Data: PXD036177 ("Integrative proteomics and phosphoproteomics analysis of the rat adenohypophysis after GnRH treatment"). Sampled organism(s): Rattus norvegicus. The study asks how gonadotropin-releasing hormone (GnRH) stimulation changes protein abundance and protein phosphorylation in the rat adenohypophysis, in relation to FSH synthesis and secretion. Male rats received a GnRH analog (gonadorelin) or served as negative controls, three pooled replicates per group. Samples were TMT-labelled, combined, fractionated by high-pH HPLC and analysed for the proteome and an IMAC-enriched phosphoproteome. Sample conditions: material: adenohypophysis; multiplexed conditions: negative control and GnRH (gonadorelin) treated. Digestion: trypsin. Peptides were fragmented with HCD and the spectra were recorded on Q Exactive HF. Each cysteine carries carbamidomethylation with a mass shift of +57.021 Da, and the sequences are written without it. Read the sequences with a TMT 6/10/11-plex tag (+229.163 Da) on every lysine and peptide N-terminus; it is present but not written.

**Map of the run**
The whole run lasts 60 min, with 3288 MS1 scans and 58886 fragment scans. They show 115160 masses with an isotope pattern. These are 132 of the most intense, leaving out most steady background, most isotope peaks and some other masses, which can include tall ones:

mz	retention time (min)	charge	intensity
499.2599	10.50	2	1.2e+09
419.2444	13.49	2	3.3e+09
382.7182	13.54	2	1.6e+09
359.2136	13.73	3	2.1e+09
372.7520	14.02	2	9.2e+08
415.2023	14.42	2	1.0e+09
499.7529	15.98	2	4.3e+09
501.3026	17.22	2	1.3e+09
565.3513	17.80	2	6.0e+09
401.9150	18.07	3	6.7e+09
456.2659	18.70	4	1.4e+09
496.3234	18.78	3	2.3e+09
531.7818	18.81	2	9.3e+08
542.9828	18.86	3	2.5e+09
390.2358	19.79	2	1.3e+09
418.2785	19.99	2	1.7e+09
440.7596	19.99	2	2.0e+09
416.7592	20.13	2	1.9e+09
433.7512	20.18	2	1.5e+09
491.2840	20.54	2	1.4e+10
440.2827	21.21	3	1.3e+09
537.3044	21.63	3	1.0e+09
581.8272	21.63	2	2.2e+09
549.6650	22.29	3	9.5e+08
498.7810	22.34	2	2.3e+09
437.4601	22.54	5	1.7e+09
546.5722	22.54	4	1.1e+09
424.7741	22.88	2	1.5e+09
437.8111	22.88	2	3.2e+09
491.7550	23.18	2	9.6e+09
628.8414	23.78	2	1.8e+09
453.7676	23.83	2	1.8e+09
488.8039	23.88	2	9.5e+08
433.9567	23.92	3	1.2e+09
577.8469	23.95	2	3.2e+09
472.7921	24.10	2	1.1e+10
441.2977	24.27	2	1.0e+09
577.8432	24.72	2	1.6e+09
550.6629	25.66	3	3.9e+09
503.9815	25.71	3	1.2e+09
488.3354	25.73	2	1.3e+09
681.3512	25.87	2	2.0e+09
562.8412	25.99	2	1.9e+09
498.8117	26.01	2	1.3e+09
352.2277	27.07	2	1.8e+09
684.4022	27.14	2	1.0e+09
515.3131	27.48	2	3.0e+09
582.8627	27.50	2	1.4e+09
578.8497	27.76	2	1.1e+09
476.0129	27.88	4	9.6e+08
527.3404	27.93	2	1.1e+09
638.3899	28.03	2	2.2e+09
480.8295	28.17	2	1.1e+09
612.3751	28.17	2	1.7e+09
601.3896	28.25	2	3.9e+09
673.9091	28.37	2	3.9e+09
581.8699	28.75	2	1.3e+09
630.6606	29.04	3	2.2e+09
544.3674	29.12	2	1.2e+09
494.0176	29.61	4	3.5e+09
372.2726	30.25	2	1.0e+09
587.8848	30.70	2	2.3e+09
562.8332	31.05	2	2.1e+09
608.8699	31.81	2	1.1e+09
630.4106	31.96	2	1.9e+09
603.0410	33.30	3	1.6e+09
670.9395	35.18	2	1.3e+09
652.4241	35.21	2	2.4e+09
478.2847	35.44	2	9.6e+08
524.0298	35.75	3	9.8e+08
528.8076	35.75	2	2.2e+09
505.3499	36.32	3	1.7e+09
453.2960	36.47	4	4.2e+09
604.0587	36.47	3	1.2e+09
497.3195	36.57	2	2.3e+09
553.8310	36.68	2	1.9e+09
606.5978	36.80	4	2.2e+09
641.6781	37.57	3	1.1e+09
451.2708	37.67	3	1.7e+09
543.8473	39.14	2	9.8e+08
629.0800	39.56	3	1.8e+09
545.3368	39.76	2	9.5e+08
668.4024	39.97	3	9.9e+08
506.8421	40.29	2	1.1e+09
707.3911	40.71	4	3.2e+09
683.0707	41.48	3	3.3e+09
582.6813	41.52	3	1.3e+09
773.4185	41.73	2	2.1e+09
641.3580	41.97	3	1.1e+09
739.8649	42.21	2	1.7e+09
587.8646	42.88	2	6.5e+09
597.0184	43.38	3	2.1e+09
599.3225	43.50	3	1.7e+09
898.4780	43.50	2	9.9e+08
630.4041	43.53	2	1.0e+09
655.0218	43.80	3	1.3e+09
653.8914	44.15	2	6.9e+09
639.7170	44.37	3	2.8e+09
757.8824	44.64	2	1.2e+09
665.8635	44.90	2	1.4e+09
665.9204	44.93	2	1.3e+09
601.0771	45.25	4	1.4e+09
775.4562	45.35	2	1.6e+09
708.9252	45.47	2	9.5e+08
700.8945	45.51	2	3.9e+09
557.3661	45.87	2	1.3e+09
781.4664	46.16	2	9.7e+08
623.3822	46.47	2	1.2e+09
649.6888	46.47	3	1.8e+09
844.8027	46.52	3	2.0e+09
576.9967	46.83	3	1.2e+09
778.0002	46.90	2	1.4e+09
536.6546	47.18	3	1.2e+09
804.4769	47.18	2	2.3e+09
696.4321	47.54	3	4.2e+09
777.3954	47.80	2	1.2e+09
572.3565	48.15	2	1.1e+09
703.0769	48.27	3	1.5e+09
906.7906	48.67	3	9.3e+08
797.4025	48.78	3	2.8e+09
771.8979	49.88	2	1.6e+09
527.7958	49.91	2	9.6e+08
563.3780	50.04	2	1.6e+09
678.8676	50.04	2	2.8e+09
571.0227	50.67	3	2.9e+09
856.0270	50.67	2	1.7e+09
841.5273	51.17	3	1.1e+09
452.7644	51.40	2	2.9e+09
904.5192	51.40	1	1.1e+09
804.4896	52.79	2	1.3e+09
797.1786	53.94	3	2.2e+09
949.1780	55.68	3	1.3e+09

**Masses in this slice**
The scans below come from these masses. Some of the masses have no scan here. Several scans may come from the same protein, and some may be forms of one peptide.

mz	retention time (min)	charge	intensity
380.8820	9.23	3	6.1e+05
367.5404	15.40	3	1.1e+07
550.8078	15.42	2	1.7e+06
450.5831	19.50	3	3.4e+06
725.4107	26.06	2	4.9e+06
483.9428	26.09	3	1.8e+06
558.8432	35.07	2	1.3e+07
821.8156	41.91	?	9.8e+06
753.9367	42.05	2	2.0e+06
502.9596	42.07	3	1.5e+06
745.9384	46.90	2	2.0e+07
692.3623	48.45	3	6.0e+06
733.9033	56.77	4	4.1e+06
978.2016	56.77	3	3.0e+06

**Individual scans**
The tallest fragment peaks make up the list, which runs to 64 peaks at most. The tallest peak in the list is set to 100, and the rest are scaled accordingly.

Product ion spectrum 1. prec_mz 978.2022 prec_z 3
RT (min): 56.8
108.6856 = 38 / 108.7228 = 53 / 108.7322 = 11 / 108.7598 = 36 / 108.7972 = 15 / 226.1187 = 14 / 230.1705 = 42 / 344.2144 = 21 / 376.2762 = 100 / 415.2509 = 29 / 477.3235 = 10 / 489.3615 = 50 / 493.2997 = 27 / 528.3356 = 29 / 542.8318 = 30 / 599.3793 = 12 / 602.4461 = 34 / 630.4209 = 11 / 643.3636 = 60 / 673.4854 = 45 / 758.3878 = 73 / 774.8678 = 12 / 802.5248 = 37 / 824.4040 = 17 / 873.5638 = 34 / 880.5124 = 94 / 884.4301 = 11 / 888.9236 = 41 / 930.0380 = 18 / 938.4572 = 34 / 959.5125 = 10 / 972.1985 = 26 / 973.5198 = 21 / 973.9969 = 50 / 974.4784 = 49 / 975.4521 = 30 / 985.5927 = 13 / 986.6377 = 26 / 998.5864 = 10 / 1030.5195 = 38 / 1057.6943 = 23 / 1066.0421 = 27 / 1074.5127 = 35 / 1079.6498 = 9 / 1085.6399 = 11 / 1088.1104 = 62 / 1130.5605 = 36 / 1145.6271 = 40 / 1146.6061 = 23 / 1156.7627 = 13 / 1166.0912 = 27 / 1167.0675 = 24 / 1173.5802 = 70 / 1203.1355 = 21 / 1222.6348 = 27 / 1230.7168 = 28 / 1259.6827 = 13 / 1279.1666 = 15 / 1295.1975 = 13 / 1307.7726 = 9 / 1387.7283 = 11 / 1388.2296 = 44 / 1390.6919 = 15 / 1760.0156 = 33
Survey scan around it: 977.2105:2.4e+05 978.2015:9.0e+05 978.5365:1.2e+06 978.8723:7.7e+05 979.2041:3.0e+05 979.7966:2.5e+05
Fragment matches: y(1) +K at 376.2762 | y(2) +I at 489.3615 | y(3) +L at 602.4461 | y(4) +A at 673.4854 | y(5) +E at 802.5248 | y(6) +A at 873.5638 | y(7) +L at 986.6377 | y(8) +A at 1057.6943 | y(9) +V at 1156.7627 | y(10) +E[Cation:Na] at 1307.7726 | y(16) at 1760.0156 | y(16)(2+) at 880.5124 | y(17)(2+) +V at 930.0380 | y(20)(2+) +GCV at 1088.1104 | y(21)(2+) +D at 1145.6271 | y(22)(2+) +D at 1203.1355 | y(23)(2+) +I at 1259.6827 | y(24)(2+) +A at 1295.1975 | b(1) +N at 344.2144 | b(2) +A at 415.2509 | b(3) +I at 528.3356 | b(4) +D at 643.3636 | b(5) +D at 758.3878 | b(7) +GC at 975.4521 | b(8) +V at 1074.5127 | b(9) +V at 1173.5802 | p-H2O(3+) at 972.1985 | int(PGA) at 226.1187 | intact tag at 230.1705
Peptide candidates:
- NAIDDGCVVPGAGAVEVALAEALIK, carrying a sodium ion in place of a proton (+21.982 Da) at an undetermined site [fairly confident]
Source protein: T-complex protein 1 subunit zeta (Cct6a, F7ELS2)

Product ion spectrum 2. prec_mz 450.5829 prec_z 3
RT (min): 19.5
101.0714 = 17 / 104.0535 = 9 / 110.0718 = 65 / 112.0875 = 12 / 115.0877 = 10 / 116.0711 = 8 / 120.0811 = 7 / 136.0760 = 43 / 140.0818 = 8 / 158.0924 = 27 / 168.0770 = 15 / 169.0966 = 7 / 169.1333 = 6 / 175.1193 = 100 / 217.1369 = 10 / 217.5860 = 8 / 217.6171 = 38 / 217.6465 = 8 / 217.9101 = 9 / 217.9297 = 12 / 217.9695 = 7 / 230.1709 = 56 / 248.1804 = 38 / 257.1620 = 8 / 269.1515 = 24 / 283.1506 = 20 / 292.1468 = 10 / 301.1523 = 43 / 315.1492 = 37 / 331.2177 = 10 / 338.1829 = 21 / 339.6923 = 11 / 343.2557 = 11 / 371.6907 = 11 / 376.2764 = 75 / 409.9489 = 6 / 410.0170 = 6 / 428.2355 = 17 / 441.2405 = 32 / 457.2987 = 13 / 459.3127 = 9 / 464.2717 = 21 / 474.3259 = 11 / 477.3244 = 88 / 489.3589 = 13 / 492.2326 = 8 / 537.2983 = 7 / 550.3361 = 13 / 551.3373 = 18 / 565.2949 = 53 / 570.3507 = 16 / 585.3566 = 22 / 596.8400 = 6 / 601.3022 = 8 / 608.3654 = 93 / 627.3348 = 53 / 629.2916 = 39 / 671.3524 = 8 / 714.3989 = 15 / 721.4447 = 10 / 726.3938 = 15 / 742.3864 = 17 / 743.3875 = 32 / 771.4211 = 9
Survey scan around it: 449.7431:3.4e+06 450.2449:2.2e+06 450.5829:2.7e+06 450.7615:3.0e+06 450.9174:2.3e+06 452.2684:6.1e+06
Fragment matches: y(1) +K at 376.2764 | y(2) +T at 477.3244 | y(3) +M at 608.3654 | y(4) +L at 721.4447 | b(2) +M[Oxidation]D at 492.2326 | b(3) +H at 629.2916 | b(3)(2+) at 315.1492 | b(4)(2+) +L at 371.6907 | y(2)-H2O at 459.3127 | b(2)-CH4SO at 428.2355 | b(3)-CH4SO at 565.2949 | a(3) at 601.3022 | immonium M at 104.0535 | immonium H at 110.0718 | intact tag at 230.1709
Peptide candidates:
- M[Oxidation]DHLMTK [confident]
Source protein: peptidylprolyl isomerase (Fkbp15, A0A8I6A7U0)

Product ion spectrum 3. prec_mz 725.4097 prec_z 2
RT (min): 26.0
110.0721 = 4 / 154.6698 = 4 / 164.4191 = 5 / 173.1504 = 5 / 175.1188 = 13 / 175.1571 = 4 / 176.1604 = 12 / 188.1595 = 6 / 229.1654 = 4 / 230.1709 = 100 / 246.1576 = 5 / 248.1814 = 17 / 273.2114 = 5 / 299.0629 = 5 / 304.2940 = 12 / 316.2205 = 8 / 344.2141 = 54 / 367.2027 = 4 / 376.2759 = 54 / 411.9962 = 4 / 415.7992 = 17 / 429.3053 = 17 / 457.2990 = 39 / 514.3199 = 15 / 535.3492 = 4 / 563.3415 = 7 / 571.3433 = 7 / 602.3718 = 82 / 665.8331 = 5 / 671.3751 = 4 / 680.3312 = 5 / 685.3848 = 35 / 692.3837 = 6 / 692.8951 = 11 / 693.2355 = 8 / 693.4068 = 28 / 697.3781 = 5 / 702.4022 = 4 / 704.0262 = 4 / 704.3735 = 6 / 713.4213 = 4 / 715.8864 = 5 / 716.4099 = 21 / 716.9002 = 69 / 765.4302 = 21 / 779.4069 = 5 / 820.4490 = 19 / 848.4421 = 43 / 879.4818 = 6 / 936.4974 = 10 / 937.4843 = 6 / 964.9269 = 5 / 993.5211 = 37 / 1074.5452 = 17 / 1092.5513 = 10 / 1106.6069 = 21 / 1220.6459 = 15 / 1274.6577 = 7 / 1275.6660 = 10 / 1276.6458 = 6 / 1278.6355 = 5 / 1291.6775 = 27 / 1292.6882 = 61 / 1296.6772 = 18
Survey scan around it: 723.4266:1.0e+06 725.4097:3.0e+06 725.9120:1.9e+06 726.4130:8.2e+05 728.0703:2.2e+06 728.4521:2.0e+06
Fragment matches: y(1) +K at 376.2759 | y(3) +PE at 602.3718 | y(4) +Y at 765.4302 | y(5) +N at 879.4818 | y(6) +G at 936.4974 | y(7) +G at 993.5211 | y(8) +L at 1106.6069 | b(1) +N at 344.2141 | b(2) +L at 457.2990 | b(3) +G at 514.3199 | b(4) +G at 571.3433 | b(5) +N at 685.3848 | b(6) +Y at 848.4421 | b(8) +PE at 1074.5452 | a(1) at 316.2205 | a(2) at 429.3053 | a(6) at 820.4490 | p-H2O(2+) at 716.4099 | p-NH3(2+) at 716.9002 | intact tag at 230.1709
Peptide candidates:
- NLGGNYPEK [confident]
Source protein: RB binding protein 6, ubiquitin ligase (Rbbp6, A0ABK0LEQ4)

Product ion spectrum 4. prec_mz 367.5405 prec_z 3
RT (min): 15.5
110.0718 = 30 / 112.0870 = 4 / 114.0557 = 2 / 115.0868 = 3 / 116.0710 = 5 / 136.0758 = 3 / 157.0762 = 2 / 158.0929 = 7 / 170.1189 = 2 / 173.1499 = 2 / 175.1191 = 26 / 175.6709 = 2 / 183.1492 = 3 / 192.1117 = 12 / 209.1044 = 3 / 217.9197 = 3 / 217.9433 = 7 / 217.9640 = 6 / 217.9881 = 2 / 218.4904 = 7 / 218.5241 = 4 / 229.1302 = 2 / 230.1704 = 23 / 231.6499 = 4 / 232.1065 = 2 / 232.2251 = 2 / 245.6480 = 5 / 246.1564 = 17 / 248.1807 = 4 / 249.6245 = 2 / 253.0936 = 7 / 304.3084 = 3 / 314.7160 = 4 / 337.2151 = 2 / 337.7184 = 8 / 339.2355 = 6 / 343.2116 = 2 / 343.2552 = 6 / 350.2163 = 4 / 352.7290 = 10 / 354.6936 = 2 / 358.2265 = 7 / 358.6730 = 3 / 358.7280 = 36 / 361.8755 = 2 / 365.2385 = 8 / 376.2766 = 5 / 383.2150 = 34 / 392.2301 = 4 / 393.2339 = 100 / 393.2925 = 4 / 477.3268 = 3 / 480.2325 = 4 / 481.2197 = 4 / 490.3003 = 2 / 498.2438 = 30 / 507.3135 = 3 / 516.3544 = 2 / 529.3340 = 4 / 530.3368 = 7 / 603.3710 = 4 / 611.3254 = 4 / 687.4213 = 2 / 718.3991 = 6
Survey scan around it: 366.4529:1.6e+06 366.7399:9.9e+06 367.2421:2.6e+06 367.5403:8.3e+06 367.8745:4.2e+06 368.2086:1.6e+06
Fragment matches: y(1) +R at 175.1191 | y(2) +A at 246.1564 | y(3) +H at 383.2150 | y(3)(2+) at 192.1117 | y(4) +D at 498.2438 | y(4)(2+) at 249.6245 | y(5) +I at 611.3254 | y(6)(2+) +P at 354.6936 | b(1) +Y at 393.2339 | b(3) +PI at 603.3710 | b(4) +D at 718.3991 | y(1)-NH3 at 158.0929 | y(2)-NH3 at 229.1302 | y(4)-H2O at 480.2325 | y(4)-NH3 at 481.2197 | a(1) at 365.2385 | int(HA) at 209.1044 | int(DH) at 253.0936 | immonium H at 110.0718 | immonium R-NH3 at 112.0870 | immonium Y at 136.0758 | intact tag at 230.1704
Peptide candidates:
- YPIDHAR [confident]
Source protein: Ribosome quality control complex subunit NEMF (Nemf, A0A8I6A9M7)

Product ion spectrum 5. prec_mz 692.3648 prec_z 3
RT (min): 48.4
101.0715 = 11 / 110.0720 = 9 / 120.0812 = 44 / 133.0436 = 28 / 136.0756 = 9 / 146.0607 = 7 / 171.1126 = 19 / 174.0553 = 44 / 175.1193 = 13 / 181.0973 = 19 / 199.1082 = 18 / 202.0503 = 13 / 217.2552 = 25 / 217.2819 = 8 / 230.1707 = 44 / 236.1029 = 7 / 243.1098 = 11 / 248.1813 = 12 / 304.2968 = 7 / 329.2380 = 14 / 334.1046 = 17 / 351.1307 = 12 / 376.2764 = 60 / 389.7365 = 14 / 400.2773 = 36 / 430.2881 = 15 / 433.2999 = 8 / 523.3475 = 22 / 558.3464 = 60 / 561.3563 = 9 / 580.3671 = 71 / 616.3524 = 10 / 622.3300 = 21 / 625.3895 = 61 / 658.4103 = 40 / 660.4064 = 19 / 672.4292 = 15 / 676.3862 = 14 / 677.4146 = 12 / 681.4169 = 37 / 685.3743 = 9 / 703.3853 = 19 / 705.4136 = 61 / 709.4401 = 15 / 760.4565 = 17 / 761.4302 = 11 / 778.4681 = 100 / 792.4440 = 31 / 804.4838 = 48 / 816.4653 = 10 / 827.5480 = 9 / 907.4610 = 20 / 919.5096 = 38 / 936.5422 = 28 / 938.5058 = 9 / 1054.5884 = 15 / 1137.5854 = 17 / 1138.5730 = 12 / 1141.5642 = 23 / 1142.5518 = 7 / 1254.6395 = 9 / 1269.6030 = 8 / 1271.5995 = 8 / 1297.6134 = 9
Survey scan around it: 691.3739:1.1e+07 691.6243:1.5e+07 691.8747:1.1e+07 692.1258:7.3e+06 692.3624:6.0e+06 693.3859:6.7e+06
Fragment matches: y(1) +K at 376.2764 | y(2) +F at 523.3475 | y(3) +G at 580.3671 | y(4) +T at 681.4169 | y(5) +P at 778.4681 | y(5)(2+) at 389.7365 | y(6) +C at 938.5058 | y(8) +DW[Dioxidation] at 1271.5995 | b(2) +SI at 430.2881 | b(3) +Q at 558.3464 | b(4) +F at 705.4136 | b(5) +V at 804.4838 | b(6) +D at 919.5096 | b(7) +W[Dioxidation] at 1137.5854 | b(8) +C at 1297.6134 | y(5)-H2O at 760.4565 | int(PT-CO) at 171.1126 | int(PT-H2O) at 181.0973 | int(PT) at 199.1082 | int(DW[Dioxidation]) at 334.1046 | immonium Q at 101.0715 | immonium F at 120.0812 | immonium C(cam) at 133.0436 | intact tag at 230.1707
Peptide candidates:
- SIQFVDW[Dioxidation]CPTGFK [fairly confident]
Source protein: Tubulin alpha-1B chain (Tuba1b, Q6P9V9) (or a close relative)

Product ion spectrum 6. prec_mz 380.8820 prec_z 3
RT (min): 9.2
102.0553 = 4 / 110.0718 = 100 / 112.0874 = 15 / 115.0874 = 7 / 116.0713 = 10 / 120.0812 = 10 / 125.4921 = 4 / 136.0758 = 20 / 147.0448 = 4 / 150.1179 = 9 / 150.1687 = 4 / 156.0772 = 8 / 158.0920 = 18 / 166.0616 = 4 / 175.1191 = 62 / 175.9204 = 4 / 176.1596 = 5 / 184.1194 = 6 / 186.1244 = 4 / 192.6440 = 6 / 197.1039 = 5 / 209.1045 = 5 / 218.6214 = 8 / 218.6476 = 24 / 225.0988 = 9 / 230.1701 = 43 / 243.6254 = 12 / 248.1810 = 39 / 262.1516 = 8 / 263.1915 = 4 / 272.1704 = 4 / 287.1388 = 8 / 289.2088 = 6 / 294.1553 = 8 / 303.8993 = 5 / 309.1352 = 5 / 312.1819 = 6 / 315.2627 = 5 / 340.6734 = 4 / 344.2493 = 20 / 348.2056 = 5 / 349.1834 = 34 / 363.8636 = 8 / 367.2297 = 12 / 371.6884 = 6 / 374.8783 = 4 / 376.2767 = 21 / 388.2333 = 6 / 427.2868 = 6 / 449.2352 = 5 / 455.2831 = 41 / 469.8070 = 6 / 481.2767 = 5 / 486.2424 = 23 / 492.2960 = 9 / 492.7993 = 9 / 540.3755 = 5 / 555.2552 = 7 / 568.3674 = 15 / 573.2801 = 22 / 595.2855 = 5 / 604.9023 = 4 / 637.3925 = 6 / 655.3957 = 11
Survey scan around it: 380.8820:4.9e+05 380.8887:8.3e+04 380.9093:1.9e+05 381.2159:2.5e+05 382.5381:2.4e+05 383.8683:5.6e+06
Fragment matches: y(1) +R at 175.1191 | y(2) +S at 262.1516 | y(3) +S at 349.1834 | y(4) +H at 486.2424 | y(4)(2+) at 243.6254 | y(5) +S at 573.2801 | y(5)(2+) at 287.1388 | b(2) +PQ at 455.2831 | b(3) +L at 568.3674 | b(4) +S at 655.3957 | y(1)-NH3 at 158.0920 | b(4)-H2O at 637.3925 | a(2) at 427.2868 | a(3) at 540.3755 | p-H2O(3+) at 374.8783 | int(SH-CO) at 197.1039 | int(SH) at 225.0988 | immonium H at 110.0718 | immonium R-NH3 at 112.0874 | intact tag at 230.1701
Peptide candidates:
- PQLSHSSR [confident]
Source protein: RB binding protein 6, ubiquitin ligase (Rbbp6, A0ABK0LEQ4)

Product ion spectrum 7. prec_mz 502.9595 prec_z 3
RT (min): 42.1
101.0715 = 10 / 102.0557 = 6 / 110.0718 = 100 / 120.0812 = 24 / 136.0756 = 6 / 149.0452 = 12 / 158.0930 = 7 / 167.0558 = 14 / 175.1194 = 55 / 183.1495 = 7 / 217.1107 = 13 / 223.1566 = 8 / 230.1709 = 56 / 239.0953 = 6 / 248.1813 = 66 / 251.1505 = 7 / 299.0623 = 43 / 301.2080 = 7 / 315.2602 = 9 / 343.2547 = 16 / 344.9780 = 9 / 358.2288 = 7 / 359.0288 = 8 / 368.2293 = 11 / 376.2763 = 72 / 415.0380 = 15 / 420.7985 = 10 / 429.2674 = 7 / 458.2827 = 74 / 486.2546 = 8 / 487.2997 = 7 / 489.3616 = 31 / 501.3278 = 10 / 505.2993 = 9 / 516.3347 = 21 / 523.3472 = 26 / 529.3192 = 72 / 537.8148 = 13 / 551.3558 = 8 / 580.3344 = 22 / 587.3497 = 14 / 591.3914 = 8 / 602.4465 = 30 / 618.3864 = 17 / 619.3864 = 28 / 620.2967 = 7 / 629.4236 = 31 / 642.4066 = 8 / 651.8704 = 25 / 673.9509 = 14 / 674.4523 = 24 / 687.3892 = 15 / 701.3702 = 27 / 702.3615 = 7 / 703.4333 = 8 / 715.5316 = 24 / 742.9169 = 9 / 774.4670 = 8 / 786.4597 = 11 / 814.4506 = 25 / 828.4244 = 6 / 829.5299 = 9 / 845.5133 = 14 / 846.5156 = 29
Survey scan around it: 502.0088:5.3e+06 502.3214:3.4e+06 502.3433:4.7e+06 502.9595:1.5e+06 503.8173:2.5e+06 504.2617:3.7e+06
Fragment matches: y(1) +K at 376.2763 | y(3) +GM[Oxidation] at 580.3344 | b(3) +GLE at 529.3192 | b(5) +DG at 701.3702 | b(6) +L at 814.4506 | y(2)-H2O at 505.2993 | y(3)-CH4SO at 516.3347 | y(4)-CH4SO at 629.4236 | a(3) at 501.3278 | a(6) at 786.4597 | immonium E at 102.0557 | intact tag at 230.1709
Peptide candidates:
- GLEDGLLGM[Oxidation]K [fairly confident]
Source protein: peptidylprolyl isomerase (Fkbp15, A0A8I6A7U0)

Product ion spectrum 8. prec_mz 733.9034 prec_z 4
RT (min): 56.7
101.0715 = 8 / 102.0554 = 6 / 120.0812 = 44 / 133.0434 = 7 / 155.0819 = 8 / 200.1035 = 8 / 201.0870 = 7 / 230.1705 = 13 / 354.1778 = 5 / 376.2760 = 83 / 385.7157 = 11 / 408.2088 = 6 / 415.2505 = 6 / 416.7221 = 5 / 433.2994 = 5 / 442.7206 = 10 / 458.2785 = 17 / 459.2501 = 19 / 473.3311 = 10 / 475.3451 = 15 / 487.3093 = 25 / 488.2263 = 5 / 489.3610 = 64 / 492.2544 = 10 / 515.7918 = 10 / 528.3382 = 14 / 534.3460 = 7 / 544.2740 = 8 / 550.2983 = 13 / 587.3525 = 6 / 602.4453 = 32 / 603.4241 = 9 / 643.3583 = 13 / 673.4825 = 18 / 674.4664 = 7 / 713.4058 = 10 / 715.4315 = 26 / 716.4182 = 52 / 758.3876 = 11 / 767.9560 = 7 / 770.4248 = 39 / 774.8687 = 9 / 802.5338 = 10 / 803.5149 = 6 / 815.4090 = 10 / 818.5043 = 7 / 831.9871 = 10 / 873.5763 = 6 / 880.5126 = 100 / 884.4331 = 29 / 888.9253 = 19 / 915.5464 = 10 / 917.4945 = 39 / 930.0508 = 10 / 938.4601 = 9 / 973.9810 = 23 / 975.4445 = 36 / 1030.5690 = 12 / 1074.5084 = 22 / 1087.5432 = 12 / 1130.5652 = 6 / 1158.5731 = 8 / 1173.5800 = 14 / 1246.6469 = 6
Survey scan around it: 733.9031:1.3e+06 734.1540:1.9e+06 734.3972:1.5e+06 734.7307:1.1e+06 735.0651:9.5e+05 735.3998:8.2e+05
Same neutral mass as scan 1, in a different charge state and at about the same time. The peaks in common include scan 1's b(9), y(1), y(2), y(3), y(4), y(5), y(16)(2+) and y(17)(2+).
Fragment matches: y(1) +K at 376.2760 | y(2) +I at 489.3610 | y(3) +L at 602.4453 | y(4) +A at 673.4825 | y(5) +E at 802.5338 | y(13)(2+) at 767.9560 | y(15)(2+) +GA at 831.9871 | y(16)(2+) +P at 880.5126 | y(17)(2+) +V at 930.0508 | b(2) +NA at 415.2505 | b(3) +I at 528.3382 | b(4) +D at 643.3583 | b(5) +D at 758.3876 | b(6) +G at 815.4090 | b(7) +C at 975.4445 | b(8) +V at 1074.5084 | b(9) +V at 1173.5800 | int(PG) at 155.0819 | int(AGA) at 200.1035 | int(AE) at 201.0870 | int(PGAGA) at 354.1778 | immonium E at 102.0554 | immonium C(cam) at 133.0434 | intact tag at 230.1705
Peptide candidates:
- NAIDDGCVVPGAGAVEVALAEALIK and a sodium ion in place of a proton (+21.982 Da), position not fixed by the fragments [fairly confident]
Source protein: T-complex protein 1 subunit zeta (Cct6a, F7ELS2)

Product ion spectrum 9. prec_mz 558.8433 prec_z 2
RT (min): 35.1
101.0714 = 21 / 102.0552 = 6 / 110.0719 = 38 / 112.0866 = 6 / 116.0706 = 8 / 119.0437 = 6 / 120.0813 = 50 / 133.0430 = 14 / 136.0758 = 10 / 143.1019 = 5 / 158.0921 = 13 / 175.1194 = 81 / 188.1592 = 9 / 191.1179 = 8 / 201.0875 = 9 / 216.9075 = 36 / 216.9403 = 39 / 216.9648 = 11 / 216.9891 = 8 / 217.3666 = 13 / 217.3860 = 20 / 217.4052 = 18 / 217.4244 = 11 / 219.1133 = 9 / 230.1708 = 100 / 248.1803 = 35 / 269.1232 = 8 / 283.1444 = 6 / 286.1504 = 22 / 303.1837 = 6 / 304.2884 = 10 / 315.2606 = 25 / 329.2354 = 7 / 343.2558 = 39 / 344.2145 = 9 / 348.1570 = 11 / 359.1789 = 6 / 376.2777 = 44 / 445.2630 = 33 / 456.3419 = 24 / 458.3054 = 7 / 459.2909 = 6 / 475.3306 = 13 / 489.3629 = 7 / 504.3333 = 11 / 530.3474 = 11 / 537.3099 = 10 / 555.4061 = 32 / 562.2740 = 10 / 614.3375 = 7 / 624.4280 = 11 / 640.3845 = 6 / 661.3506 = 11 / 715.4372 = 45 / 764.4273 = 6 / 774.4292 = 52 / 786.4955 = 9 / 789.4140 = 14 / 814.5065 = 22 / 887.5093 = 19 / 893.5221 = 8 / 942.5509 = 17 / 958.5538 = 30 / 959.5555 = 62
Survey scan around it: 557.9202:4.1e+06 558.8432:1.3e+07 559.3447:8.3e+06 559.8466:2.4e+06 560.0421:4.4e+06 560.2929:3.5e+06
Fragment matches: y(1) +R at 175.1194 | y(4) +CVQ at 562.2740 | y(5) +V at 661.3506 | y(6) +L at 774.4292 | b(1) +I at 343.2558 | b(2) +L at 456.3419 | b(3) +V at 555.4061 | b(4) +C at 715.4372 | b(5) +V at 814.5065 | b(6) +Q at 942.5509 | y(1)-NH3 at 158.0921 | y(2)-NH3 at 286.1504 | a(1) at 315.2606 | immonium Q at 101.0714 | immonium R-NH3 at 112.0866 | immonium C(cam) at 133.0430 | intact tag at 230.1708
Peptide candidates:
- ILVCVQR [leaning]
- LLVCVQR [doubtful]
Source protein: Ribosome quality control complex subunit NEMF (Nemf, A0A8I6A9M7)

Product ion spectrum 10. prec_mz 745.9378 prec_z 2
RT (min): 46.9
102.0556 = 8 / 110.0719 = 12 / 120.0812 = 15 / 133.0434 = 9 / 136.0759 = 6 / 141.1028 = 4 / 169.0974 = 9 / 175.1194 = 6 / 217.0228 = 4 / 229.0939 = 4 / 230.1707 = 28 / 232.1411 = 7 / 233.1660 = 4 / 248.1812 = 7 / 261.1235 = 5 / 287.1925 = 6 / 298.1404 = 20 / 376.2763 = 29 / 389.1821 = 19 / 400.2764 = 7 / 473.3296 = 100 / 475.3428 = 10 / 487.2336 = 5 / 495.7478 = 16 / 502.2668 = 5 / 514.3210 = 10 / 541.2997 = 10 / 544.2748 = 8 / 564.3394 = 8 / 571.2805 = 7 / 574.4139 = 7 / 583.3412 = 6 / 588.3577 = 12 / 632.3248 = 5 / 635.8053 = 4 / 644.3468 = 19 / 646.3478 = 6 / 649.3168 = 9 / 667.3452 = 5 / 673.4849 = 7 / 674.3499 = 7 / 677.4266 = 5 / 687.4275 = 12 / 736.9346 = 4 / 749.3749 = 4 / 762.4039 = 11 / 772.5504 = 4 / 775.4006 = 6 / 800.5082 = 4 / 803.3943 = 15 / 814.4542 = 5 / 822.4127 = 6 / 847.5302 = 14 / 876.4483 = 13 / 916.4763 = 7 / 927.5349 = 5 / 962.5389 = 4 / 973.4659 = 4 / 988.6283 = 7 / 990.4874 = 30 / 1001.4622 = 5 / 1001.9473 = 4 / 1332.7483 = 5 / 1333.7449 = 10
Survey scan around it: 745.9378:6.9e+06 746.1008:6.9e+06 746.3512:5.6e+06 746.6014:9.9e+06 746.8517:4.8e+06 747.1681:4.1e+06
Against scan 7, this peptide measures about 16.00 Da lighter. Shared peaks include that scan's b(6) and y(1). Shifted by that mass: scan 7's y(3) to 564.3394.
Fragment matches: y(1) +K at 376.2763 | y(3) +GM at 564.3394 | y(4) +L at 677.4266 | y(6) +GL at 847.5302 | b(1) +G at 287.1925 | b(2) +L at 400.2764 | b(4) +ED at 644.3468 | b(6) +GL at 814.4542 | b(7) +L at 927.5349 | p-H2O(2+) at 736.9346 | immonium E at 102.0556 | intact tag at 230.1707
Peptide candidates:
- GLEDGLLGMK [confident]
Source protein: peptidylprolyl isomerase (Fkbp15, A0A8I6A7U0)
Another precursor seems to contribute: TGCTINNPAEFIVDPK (3+, m/z 745.40): y(2) at 473.3296 | y(3) at 588.3577 | b(4) at 649.3168 | y(4) at 687.4275 | b(5) at 762.4039 | y(5) at 800.5082 | b(6) at 876.4483 | b(7) at 990.4874

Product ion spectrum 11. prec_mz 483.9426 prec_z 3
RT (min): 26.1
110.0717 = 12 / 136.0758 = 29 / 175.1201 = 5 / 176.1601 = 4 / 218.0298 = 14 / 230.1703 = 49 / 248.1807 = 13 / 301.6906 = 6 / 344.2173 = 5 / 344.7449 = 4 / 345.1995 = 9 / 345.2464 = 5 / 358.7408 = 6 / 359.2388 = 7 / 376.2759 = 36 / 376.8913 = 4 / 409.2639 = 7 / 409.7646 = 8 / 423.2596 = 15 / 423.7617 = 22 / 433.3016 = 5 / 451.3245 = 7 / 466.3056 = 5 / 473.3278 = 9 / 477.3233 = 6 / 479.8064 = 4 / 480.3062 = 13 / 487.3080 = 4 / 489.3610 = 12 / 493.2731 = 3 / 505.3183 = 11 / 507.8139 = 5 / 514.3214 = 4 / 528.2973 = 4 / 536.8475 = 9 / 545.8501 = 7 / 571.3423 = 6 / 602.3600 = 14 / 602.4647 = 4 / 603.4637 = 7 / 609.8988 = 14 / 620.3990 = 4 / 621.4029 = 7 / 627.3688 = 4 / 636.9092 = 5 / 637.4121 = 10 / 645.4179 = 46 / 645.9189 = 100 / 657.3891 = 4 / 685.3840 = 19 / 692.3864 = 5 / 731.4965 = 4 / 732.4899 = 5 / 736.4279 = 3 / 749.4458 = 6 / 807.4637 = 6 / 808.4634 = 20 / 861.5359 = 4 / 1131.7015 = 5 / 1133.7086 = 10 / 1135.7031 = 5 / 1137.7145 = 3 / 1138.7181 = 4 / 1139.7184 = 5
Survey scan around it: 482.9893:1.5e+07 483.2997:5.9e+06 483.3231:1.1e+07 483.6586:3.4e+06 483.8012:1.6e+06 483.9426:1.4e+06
Same neutral mass as scan 3, at another charge and at about the same time. The peaks in common include that scan's b(1), b(3), b(4), b(5) and y(1).
Fragment matches: y(1) +K at 376.2759 | y(2) +E at 505.3183 | y(3)(2+) +P at 301.6906 | b(1) +N at 344.2173 | b(3) +LG at 514.3214 | b(4) +G at 571.3423 | b(5) +N at 685.3840 | y(2)-H2O at 487.3080 | a(5) at 657.3891 | immonium Y at 136.0758 | intact tag at 230.1703
Peptide candidates:
- NLGGNYPEK [confident]
Source protein: RB binding protein 6, ubiquitin ligase (Rbbp6, A0ABK0LEQ4)

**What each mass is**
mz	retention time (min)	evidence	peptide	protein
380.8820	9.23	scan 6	PQLSHSSR	Rbbp6
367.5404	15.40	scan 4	YPIDHAR	Nemf
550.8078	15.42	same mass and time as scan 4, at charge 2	YPIDHAR	Nemf
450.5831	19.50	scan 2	M[Oxidation]DHLMTK	Fkbp15
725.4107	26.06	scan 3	NLGGNYPEK	Rbbp6
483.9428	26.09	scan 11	NLGGNYPEK	Rbbp6
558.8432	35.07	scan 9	ILVCVQR (I or L uncertain)	Nemf
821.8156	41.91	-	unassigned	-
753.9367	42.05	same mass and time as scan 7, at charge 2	GLEDGLLGM[Oxidation]K	Fkbp15
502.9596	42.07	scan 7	GLEDGLLGM[Oxidation]K	Fkbp15
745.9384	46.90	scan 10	GLEDGLLGMK	Fkbp15
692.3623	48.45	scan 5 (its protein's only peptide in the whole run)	SIQFVDW[Dioxidation]CPTGFK	Tuba1b (or a close relative) (rests on one peptide)
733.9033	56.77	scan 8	NAIDDGCVVPGAGAVEVALAEALIK, carrying a sodium ion in place of a proton (+21.982 Da) at an undetermined site	Cct6a
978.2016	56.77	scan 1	NAIDDGCVVPGAGAVEVALAEALIK and a sodium ion in place of a proton (+21.982 Da), position not fixed by the fragments	Cct6a

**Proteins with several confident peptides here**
- Scans 2, 7 and 10: 2 peptides of peptidylprolyl isomerase (Fkbp15, A0A8I6A7U0). These scans cover residues 240-249 and 530-536 of its 1215 residues.
- Scans 3, 6 and 11: 2 peptides of RB binding protein 6, ubiquitin ligase (Rbbp6, A0ABK0LEQ4). These scans cover residues 932-940 and 1653-1660 of its 1827 residues.
- Scans 4 and 9: 2 peptides of Ribosome quality control complex subunit NEMF (Nemf, A0A8I6A9M7). These scans cover residues 154-160 and 226-232 of its 1066 residues.